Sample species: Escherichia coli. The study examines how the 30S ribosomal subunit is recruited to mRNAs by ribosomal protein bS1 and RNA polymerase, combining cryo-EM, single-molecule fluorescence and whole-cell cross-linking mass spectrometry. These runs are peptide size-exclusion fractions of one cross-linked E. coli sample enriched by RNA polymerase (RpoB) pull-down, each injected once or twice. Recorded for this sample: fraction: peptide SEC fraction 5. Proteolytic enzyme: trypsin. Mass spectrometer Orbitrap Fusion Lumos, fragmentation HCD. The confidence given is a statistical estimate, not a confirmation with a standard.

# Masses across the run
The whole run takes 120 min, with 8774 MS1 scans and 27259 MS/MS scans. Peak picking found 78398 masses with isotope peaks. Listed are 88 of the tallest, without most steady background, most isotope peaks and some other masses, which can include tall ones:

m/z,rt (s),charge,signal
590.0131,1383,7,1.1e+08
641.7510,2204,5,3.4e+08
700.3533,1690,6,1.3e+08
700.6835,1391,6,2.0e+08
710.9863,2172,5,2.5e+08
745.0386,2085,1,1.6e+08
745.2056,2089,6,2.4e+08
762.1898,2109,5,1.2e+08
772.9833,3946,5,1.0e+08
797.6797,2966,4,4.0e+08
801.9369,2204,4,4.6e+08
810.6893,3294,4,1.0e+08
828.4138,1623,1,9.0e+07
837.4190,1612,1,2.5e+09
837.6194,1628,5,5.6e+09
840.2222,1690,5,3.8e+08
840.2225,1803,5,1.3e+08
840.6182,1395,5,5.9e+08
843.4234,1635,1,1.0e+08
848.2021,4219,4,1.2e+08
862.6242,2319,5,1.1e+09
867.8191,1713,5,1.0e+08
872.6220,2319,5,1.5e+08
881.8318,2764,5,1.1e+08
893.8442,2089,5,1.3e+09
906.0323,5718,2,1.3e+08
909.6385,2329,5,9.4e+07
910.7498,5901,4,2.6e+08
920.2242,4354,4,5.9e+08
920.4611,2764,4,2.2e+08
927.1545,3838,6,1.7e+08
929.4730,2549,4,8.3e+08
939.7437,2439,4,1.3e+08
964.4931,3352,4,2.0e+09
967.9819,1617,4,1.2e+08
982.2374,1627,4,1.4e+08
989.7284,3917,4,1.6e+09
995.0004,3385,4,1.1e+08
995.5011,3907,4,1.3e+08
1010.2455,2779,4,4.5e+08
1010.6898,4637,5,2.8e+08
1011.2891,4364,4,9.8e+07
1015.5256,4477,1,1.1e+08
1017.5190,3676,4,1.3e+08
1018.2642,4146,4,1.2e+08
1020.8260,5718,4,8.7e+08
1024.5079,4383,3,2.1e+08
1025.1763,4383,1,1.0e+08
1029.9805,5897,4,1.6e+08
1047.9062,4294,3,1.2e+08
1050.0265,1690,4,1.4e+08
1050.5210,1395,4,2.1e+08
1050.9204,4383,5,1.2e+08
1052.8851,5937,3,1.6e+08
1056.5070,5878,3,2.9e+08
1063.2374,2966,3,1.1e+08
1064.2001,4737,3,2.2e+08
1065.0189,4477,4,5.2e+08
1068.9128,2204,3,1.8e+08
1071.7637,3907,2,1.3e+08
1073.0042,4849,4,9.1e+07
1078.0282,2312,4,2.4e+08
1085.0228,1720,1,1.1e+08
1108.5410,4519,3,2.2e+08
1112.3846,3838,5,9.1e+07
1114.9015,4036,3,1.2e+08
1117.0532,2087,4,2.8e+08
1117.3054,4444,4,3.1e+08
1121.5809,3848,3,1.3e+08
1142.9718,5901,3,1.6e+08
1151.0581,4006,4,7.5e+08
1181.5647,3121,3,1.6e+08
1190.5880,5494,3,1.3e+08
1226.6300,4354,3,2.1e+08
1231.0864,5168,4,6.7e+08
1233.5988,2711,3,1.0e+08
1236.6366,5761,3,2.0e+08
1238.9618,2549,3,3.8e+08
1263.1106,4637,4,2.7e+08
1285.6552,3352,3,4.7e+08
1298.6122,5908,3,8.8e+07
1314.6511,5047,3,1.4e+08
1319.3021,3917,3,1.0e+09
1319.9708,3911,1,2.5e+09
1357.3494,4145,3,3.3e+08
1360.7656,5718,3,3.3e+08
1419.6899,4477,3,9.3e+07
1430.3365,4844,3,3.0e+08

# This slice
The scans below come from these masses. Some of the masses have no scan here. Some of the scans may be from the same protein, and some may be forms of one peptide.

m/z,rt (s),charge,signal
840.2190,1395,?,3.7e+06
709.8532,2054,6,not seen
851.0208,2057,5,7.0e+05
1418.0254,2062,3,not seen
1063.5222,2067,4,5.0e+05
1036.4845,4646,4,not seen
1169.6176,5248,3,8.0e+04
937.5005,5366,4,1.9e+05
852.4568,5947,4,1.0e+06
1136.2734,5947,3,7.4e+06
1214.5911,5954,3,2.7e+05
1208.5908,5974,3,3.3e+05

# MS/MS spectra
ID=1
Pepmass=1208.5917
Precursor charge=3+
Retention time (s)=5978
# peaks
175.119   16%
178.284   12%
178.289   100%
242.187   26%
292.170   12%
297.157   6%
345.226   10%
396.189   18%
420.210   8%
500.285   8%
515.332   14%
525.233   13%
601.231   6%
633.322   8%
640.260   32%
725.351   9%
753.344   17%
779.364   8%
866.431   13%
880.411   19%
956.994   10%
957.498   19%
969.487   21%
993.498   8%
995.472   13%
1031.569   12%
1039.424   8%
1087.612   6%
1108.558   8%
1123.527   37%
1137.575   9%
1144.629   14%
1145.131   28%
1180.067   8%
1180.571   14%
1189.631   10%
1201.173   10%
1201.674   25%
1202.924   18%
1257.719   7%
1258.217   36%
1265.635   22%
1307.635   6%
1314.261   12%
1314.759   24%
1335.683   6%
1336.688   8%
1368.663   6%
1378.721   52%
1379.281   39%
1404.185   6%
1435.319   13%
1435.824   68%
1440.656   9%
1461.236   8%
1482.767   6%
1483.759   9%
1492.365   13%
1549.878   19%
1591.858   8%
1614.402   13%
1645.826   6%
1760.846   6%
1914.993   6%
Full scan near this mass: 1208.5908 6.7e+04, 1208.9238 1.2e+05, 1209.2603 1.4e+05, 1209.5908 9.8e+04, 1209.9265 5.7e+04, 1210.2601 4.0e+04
Candidate: TPGAIMLGGGNPAQIPEMQDYFQTLLTDMLESGK - 0.90
Source protein: Valine--pyruvate aminotransferase (avtA, P09053)
Ions assigned: 297.157 (int(PAQ)); 420.210 (y4); 601.231 (int(PEMQD)); 779.364 (y7); 880.411 (y8); 969.487 (b11); 993.498 (y9); 1123.527 (y19++); 1137.575 (b13); 1180.067 (y20++); 1180.571 (y20++ iso1); 1202.924 (parent-NH3+++); 1265.635 (b14); 1335.683 (y12); 1336.688 (y12 iso1); 1378.721 (b15); 1482.767 (y13); 1483.759 (y13 iso1); 1645.826 (y14); 1760.846 (y15)

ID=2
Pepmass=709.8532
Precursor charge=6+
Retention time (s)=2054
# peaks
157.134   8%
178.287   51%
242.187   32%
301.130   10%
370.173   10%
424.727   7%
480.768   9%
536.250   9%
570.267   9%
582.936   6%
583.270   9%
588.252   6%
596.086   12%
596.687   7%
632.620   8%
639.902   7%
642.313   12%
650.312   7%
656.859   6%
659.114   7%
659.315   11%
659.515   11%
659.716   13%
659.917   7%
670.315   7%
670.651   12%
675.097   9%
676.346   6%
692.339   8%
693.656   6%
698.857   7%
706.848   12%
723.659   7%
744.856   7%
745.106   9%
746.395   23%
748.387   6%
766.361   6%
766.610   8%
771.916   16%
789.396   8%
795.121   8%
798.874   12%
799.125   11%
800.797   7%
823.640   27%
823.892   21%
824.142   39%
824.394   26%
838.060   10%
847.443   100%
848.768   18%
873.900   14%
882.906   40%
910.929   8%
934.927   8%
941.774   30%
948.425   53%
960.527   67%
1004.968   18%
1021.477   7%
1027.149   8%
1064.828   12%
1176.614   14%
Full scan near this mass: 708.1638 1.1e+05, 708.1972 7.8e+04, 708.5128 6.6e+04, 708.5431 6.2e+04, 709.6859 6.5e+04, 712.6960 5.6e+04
Candidate: YHVDFEHLHIGEETGMIC(cam)VSRPTNPTGNVITDEELLK picked at isotope +3 - 0.85
Source protein: Valine--pyruvate aminotransferase (avtA, P09053)
Ions assigned: 242.187 (y2-H2O); 301.130 (b2); 370.173 (int(NPTG)); 480.768 (y8++); 536.250 (b13+++); 632.620 (b16+++); 670.315 (b17+++); 670.651 (b17+++ iso1); 723.659 (b18+++); 746.395 (y6); 748.387 (y20+++); 847.443 (y7); 848.768 (y23+++); 873.900 (b15-H2O++); 882.906 (b15++); 941.774 (b24+++); 948.425 (b16++); 960.527 (y8); 1004.968 (b17++); 1064.828 (b28+++)

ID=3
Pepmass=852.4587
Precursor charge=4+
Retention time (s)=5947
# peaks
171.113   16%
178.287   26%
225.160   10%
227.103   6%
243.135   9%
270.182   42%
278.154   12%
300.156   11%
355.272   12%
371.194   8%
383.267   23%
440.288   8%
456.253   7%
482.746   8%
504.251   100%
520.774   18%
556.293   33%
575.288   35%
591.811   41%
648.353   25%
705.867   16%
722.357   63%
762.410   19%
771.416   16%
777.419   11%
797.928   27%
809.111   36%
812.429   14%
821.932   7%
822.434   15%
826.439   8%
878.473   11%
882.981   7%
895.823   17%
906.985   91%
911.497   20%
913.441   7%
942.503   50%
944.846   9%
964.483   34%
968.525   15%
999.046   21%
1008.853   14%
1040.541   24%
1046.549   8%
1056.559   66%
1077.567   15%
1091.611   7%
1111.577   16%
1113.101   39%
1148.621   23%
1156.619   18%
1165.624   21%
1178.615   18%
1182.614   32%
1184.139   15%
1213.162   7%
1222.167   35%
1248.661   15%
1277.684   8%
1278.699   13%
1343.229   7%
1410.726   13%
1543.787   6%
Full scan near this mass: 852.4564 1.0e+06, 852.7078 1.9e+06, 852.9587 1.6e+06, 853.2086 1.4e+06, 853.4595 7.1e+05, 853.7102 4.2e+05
Candidate: VAVIGGGNSGVEAAIDLAGIVEHVTLLEFAPEMK - 0.99
Source protein: Alkyl hydroperoxide reductase subunit F (ahpF, P35340)
Ions assigned: 171.113 (b2); 227.103 (int(PE)); 243.135 (int(LE)); 270.182 (b3); 278.154 (y2); 300.156 (int(VEA)); 355.272 (a4); 371.194 (int(VEAA)); 383.267 (b4); 440.288 (b5); 482.746 (y8++); 504.251 (y4); 575.288 (y5); 722.357 (y6); 812.429 (b10); 821.932 (y14++); 878.473 (y15++); 906.985 (y16++); 911.497 (b11); 942.503 (y17++); 964.483 (y8); 999.046 (y18++); 1008.853 (y30+++); 1040.541 (b12); 1046.549 (y31+++); 1056.559 (y19++); 1077.567 (y9); 1111.577 (b13); 1113.101 (y20++); 1148.621 (y21++); 1156.619 (b25-H2O++); 1165.624 (b25++); 1178.615 (y10); 1182.614 (b14); 1184.139 (y22++); 1213.162 (b26-H2O++); 1222.167 (b26++); 1248.661 (y23++); 1277.684 (y11); 1278.699 (b27++); 1343.229 (b28++); 1410.726 (b16); 1543.787 (y13)

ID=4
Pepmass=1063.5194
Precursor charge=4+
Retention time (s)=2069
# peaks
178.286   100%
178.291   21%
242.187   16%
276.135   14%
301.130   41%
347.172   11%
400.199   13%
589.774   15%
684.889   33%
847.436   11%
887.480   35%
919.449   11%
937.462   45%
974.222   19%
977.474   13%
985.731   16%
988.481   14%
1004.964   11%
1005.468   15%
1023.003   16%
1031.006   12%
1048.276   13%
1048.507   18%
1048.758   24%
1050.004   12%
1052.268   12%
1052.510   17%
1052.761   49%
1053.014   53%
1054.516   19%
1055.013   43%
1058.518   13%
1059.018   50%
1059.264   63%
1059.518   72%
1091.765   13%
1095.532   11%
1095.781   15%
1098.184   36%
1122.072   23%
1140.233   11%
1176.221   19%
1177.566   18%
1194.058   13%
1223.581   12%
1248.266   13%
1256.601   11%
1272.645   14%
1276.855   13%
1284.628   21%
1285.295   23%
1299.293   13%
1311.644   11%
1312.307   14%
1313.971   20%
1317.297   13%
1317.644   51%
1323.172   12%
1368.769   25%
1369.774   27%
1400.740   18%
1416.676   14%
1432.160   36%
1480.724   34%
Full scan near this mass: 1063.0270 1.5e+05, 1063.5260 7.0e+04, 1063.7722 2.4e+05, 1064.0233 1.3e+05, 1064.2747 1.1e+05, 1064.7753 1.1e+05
Candidate: YHVDFEHLHIGEETGMIC(cam)VSRPTNPTGNVITDEELLK - 0.60
Source protein: Valine--pyruvate aminotransferase (avtA, P09053), if the peptide is right
Ions assigned: 242.187 (y2-H2O); 301.130 (b2); 400.199 (b3); 589.774 (b9++); 847.436 (y7); 1004.964 (b17++); 1005.468 (b17++ iso1); 1059.018 (parent-H2O++++); 1059.264 (parent-NH3++++); 1059.518 (parent-NH3++++ iso1); 1122.072 (y20++); 1272.645 (y23++); 1284.628 (y34+++); 1317.644 (y35+++); 1323.172 (y24++); 1480.724 (y27++)

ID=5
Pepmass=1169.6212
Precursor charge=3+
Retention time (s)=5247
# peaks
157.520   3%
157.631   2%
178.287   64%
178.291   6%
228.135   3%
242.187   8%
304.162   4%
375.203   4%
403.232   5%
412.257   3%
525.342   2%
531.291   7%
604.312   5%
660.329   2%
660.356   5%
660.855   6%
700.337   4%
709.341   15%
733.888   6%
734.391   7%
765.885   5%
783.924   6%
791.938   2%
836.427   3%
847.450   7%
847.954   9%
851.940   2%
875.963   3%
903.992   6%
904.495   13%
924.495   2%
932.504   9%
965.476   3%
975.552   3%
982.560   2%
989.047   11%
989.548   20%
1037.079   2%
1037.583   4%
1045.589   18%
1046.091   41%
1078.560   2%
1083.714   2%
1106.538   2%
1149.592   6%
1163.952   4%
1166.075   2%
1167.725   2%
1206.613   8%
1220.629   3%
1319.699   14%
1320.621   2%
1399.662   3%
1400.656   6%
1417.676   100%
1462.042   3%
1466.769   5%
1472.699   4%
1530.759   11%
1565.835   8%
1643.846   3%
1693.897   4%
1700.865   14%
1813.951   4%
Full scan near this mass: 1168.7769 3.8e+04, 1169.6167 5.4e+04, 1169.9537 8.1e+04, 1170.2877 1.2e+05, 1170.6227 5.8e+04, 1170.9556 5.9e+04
Candidate: VSGDIHNIELAGIFVQIGLLPNTNW(diox)LEGAVER - 0.80
Source protein: Alkyl hydroperoxide reductase subunit F (ahpF, P35340), if the peptide is right
Ions assigned: 228.135 (int(NI)); 304.162 (y2); 375.203 (int(FVQ)); 403.232 (y3); 412.257 (int(QIGL)); 531.291 (y5); 660.329 (y6); 660.356 (b13++); 660.855 (b13++ iso1); 700.337 (y12-H2O++); 709.341 (y12++); 733.888 (b14++); 734.391 (b14++ iso1); 765.885 (y13++); 836.427 (b8); 847.450 (b16++); 847.954 (b16++ iso1); 903.992 (b17++); 904.495 (b17++ iso1); 932.504 (b18++); 965.476 (b9); 989.047 (b19++); 989.548 (b19++ iso1); 1037.079 (b20-NH3++); 1037.583 (b20-NH3++ iso1); 1045.589 (b20++); 1046.091 (b20++ iso1); 1078.560 (b10); 1149.592 (b11); 1163.952 (parent-NH3+++); 1206.613 (b12); 1319.699 (b13); 1320.621 (y11); 1399.662 (y12-H2O); 1400.656 (y12-NH3); 1417.676 (y12); 1466.769 (b14); 1530.759 (y13); 1565.835 (b15); 1643.846 (y14); 1693.897 (b16); 1700.865 (y15); 1813.951 (y16)

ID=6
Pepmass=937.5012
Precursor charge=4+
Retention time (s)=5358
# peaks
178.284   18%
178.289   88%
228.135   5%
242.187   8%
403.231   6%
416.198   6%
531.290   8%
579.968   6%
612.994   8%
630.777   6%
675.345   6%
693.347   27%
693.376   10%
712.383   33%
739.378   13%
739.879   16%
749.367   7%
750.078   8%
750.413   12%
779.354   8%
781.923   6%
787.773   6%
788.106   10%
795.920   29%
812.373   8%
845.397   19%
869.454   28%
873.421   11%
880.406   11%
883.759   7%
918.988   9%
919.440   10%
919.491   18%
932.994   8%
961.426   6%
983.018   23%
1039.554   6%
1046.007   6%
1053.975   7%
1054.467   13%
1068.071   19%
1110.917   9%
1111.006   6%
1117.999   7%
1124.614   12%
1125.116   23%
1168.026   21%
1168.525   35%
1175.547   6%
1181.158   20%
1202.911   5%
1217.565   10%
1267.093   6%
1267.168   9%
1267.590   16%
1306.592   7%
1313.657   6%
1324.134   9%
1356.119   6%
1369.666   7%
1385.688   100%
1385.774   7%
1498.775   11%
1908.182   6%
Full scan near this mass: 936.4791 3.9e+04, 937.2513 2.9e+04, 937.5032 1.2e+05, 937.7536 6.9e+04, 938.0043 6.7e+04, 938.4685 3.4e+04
Candidate: DRVSGDIHNIELAGIFVQIGLLPNTNWLEGAVER picked at isotope +1 - 0.90
Source protein: Alkyl hydroperoxide reductase subunit F (ahpF, P35340)
Ions assigned: 228.135 (int(NI)); 403.231 (y3); 531.290 (y5); 579.968 (b16+++); 612.994 (b17+++); 675.345 (b12++); 693.347 (y12++); 693.376 (b19+++); 712.383 (b20+++); 739.378 (b14++); 739.879 (b14++ iso1); 750.078 (b21+++); 750.413 (b21+++ iso1); 787.773 (b22+++); 788.106 (b22+++ iso1); 795.920 (b15++); 869.454 (b16++); 918.988 (b17++); 919.491 (b17++ iso1); 932.994 (parent-NH3++++); 983.018 (b18++); 1039.554 (b19++); 1068.071 (b20++); 1124.614 (b21++); 1125.116 (b21++ iso1); 1181.158 (b22++); 1385.688 (y12); 1498.775 (y13)

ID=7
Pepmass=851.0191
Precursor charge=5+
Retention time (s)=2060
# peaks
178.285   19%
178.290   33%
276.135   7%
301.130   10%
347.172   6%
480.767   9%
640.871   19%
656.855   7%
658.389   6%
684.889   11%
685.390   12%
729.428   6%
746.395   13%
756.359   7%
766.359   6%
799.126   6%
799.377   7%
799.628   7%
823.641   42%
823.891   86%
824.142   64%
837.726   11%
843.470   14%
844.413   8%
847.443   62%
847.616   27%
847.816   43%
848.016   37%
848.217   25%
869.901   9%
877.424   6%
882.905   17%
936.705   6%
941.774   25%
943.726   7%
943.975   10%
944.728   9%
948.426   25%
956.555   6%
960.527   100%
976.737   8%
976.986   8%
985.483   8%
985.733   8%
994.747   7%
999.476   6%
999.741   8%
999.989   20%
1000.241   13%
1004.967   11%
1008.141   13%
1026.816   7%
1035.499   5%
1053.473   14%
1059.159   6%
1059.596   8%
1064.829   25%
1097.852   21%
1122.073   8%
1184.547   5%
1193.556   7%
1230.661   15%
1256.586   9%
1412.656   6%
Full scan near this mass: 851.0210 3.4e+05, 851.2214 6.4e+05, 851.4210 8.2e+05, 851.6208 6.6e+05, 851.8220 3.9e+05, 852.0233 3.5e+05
Candidate: YHVDFEHLHIGEETGMIC(cam)VSRPTNPTGNVITDEELLK - 0.90
Source protein: Valine--pyruvate aminotransferase (avtA, P09053)
Ions assigned: 301.130 (b2); 480.767 (y8++); 746.395 (y6); 837.726 (b21+++); 847.443 (y7); 847.616 (parent-NH3^5); 847.816 (parent-NH3^5 iso1); 848.016 (parent-NH3^5 iso2); 848.217 (parent-NH3^5 iso3); 882.905 (b15++); 941.774 (b24+++); 948.426 (b16++); 960.527 (y8); 1004.967 (b17++); 1026.816 (b27+++); 1059.596 (y9); 1064.829 (b28+++); 1097.852 (b29+++); 1122.073 (y20++); 1230.661 (y11)

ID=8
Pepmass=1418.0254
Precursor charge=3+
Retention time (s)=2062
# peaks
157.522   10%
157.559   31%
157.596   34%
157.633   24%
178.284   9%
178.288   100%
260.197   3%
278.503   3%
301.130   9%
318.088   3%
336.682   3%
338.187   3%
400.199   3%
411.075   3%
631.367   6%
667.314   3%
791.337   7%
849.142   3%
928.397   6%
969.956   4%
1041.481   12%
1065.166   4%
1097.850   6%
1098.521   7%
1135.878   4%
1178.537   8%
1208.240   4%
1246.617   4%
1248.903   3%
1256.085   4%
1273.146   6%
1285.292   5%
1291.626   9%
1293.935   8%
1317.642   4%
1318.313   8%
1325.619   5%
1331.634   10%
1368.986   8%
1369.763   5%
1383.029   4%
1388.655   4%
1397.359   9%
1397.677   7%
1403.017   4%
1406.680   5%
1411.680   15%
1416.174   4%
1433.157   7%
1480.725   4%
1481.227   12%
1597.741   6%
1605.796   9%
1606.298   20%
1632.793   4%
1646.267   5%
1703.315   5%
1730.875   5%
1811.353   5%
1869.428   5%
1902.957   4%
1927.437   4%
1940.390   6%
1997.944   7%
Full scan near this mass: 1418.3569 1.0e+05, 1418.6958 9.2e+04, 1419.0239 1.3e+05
Candidate: YHVDFEHLHIGEETGMIC(cam)VSRPTNPTGN(deam)VITDEELLK - 0.30; or YHVDFEHLHIGEETGMIC(cam)VSRPTNPTGNVITDEELLK picked at isotope +1 - 0.25; or YHVDFEHLHIGEETGMIC(cam)VSRPTN(deam)PTGNVITDEELLK - 0.20
Source protein: Valine--pyruvate aminotransferase (avtA, P09053), if the peptide is right
Ions assigned (best match): 260.197 (y2); 301.130 (b2); 400.199 (b3); 631.367 (y5); 791.337 (b6); 928.397 (b7); 1041.481 (b8); 1178.537 (b9); 1256.085 (b21++); 1273.146 (y23++); 1291.626 (b10); 1481.227 (y27++); 1606.298 (y29++); 1703.315 (b30++); 1811.353 (b32++); 1869.428 (y33++); 1940.390 (b34++)

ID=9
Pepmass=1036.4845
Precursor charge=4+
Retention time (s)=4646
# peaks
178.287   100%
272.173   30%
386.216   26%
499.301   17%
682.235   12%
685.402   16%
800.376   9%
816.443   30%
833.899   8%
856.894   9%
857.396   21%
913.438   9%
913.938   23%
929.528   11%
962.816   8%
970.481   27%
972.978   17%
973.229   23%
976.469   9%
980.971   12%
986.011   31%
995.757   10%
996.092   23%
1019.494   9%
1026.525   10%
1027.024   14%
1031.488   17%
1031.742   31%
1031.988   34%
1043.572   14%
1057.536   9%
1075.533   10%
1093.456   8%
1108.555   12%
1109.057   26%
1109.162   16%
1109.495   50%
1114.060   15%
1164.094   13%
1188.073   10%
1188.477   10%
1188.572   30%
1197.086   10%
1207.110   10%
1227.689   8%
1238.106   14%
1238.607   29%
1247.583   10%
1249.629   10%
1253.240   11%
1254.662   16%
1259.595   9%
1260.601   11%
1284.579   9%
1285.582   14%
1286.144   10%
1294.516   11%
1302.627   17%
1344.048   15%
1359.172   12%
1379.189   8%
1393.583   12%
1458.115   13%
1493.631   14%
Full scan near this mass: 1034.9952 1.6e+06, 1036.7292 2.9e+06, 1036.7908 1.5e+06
Candidate: HIDGDFEFETYYSLSC(cam)HNC(cam)PDVVQALNLMSVLNPR picked at isotope +2 - 0.85; or HIDGDFEFETYYSLSC(cam)HNC(cam)PDVVQ(deam)ALNLMSVLNPR picked at isotope +1 - 0.05
The 1 Da shift has two readings: isotope or deamidation.
Source protein: Alkyl hydroperoxide reductase subunit F (ahpF, P35340)
Ions assigned (best match): 272.173 (y2); 386.216 (y3); 499.301 (y4); 685.402 (y6); 816.443 (y7); 929.528 (y8); 995.757 (b25+++); 996.092 (b25+++ iso1); 1031.488 (parent-H2O++++); 1031.742 (parent-H2O++++ iso1); 1031.988 (parent-H2O++++ iso2); 1043.572 (y9); 1109.162 (b28+++); 1109.495 (b28+++ iso1); 1188.477 (b19++); 1227.689 (y11); 1294.516 (b21++); 1344.048 (b22++); 1393.583 (b23++)

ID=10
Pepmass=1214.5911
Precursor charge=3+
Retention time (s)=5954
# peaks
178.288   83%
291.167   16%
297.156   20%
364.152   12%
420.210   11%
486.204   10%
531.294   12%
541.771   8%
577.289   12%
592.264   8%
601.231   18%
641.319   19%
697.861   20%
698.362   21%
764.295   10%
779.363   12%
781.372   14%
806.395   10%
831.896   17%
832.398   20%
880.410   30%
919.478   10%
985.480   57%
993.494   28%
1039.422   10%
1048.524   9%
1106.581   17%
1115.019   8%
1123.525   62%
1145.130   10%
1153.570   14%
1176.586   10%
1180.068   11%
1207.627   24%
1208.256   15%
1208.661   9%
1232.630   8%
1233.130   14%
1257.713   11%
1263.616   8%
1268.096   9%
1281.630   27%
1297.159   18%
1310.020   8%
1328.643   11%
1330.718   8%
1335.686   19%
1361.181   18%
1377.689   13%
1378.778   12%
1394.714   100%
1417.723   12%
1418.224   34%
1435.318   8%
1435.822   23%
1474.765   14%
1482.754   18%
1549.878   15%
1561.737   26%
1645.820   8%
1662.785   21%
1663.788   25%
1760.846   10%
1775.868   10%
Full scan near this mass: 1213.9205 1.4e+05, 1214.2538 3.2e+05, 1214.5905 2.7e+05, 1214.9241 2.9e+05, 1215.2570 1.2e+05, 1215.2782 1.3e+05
Candidate: TPGAIM(ox)LGGGNPAQIPEMQDYFQTLLTDMLESGK picked at isotope +2 - 0.70; or TP(ox)GAIMLGGGNPAQIPEMQDYFQTLLTDMLESGK picked at isotope +2 - 0.15
Localization is not certain.
Source protein: Valine--pyruvate aminotransferase (avtA, P09053)
Ions assigned (best match): 291.167 (y3); 297.156 (int(PAQ)); 420.210 (y4); 486.204 (int(PEMQ)); 601.231 (int(PEMQD)); 764.295 (int(PEMQDY)); 779.363 (y7); 880.410 (y8); 985.480 (b11); 993.494 (y9); 1106.581 (y10); 1115.019 (y19-NH3++); 1123.525 (y19++); 1153.570 (b13); 1180.068 (y20++); 1207.627 (y11); 1208.256 (parent-NH3+++); 1263.616 (b14-H2O); 1281.630 (b14); 1330.718 (b15-CH4SO); 1335.686 (y12); 1377.689 (b15-NH3); 1394.714 (b15); 1482.754 (y13); 1645.820 (y14); 1760.846 (y15)

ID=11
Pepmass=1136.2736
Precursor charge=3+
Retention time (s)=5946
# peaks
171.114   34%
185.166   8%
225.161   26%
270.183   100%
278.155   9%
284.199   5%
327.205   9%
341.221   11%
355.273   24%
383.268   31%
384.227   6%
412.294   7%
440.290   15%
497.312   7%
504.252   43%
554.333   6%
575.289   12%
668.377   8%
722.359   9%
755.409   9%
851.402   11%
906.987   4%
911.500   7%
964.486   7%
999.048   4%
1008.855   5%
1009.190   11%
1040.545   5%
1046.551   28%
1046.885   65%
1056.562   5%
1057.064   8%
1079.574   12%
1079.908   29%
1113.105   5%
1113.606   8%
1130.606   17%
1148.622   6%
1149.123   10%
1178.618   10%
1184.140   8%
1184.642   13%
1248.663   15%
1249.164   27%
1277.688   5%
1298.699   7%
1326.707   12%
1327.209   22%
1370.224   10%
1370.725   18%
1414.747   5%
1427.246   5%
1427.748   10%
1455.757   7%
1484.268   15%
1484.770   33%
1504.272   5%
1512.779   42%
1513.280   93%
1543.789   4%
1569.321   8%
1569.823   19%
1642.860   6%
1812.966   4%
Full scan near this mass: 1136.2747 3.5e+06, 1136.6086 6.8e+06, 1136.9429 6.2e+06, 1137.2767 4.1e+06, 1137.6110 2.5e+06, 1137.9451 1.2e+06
Same neutral mass as scan 3, in a different charge state and at about the same time. Shared peaks include that scan's y16++, y18++, y19++, y20++, y21++, y22++, y23++ and y31+++.
Candidate: VAVIGGGNSGVEAAIDLAGIVEHVTLLEFAPEMK - 0.99
Source protein: Alkyl hydroperoxide reductase subunit F (ahpF, P35340)
Ions assigned: 171.114 (b2); 270.183 (b3); 278.155 (y2); 284.199 (int(AVI)); 327.205 (int(VIGG)); 341.221 (int(AVIG)); 355.273 (a4); 383.268 (b4); 412.294 (a5); 440.290 (b5); 497.312 (b6); 504.252 (y4); 554.333 (b7); 575.289 (y5); 668.377 (b8); 722.359 (y6); 755.409 (b9); 851.402 (y7); 906.987 (y16++); 911.500 (b11); 964.486 (y8); 999.048 (y18++); 1040.545 (b12); 1046.551 (y31+++); 1046.885 (y31+++ iso1); 1056.562 (y19++); 1057.064 (b23-NH3++); 1079.574 (y32+++); 1079.908 (y32+++ iso1); 1113.105 (y20++); 1113.606 (y20++ iso1); 1130.606 (parent-NH3+++); 1148.622 (y21++); 1149.123 (y21++ iso1); 1178.618 (y10); 1184.140 (y22++); 1184.642 (y22++ iso1); 1248.663 (y23++); 1249.164 (y23++ iso1); 1277.688 (y11); 1326.707 (y25++); 1327.209 (y25++ iso1); 1370.224 (y26++); 1370.725 (y26++ iso1); 1414.747 (y12); 1427.246 (y27++); 1427.748 (y27++ iso1); 1455.757 (y28++); 1484.268 (y29++); 1484.770 (y29++ iso1); 1504.272 (y30-NH3++); 1512.779 (y30++); 1513.280 (y30++ iso1); 1543.789 (y13); 1569.321 (y31++); 1569.823 (y31++ iso1); 1642.860 (y14); 1812.966 (y16)

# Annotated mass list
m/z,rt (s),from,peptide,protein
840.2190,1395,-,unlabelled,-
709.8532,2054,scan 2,YHVDFEHLHIGEETGMIC(cam)VSRPTNPTGNVITDEELLK picked at isotope +3,avtA
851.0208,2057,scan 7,YHVDFEHLHIGEETGMIC(cam)VSRPTNPTGNVITDEELLK,avtA
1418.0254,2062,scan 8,YHVDFEHLHIGEETGMIC(cam)VSRPTNPTGN(deam)VITDEELLK (only a guess),"avtA, if the peptide is right"
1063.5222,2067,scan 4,YHVDFEHLHIGEETGMIC(cam)VSRPTNPTGNVITDEELLK (uncertain),"avtA, if the peptide is right"
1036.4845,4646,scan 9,HIDGDFEFETYYSLSC(cam)HNC(cam)PDVVQALNLMSVLNPR picked at isotope +2,ahpF
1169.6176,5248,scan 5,VSGDIHNIELAGIFVQIGLLPNTNW(diox)LEGAVER (uncertain),"ahpF, if the peptide is right"
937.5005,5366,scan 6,DRVSGDIHNIELAGIFVQIGLLPNTNWLEGAVER picked at isotope +1,ahpF
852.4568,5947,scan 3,VAVIGGGNSGVEAAIDLAGIVEHVTLLEFAPEMK,ahpF
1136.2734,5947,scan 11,VAVIGGGNSGVEAAIDLAGIVEHVTLLEFAPEMK,ahpF
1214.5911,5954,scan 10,TPGAIM(ox)LGGGNPAQIPEMQDYFQTLLTDMLESGK picked at isotope +2 (site uncertain),avtA
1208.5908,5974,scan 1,TPGAIMLGGGNPAQIPEMQDYFQTLLTDMLESGK,avtA

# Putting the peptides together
- Scans 1, 2, 7 and 10: 2 peptides of Valine--pyruvate aminotransferase (avtA, P09053). These scans cover residues 29-62 and 167-203 of its 417 residues. Scans 4 and 8 may belong here too.
- Scans 3, 6, 9 and 11: 3 peptides of Alkyl hydroperoxide reductase subunit F (ahpF, P35340). These scans cover residues 114-148, 358-391 and 431-464 of its 521 residues. Scan 5 may belong here too.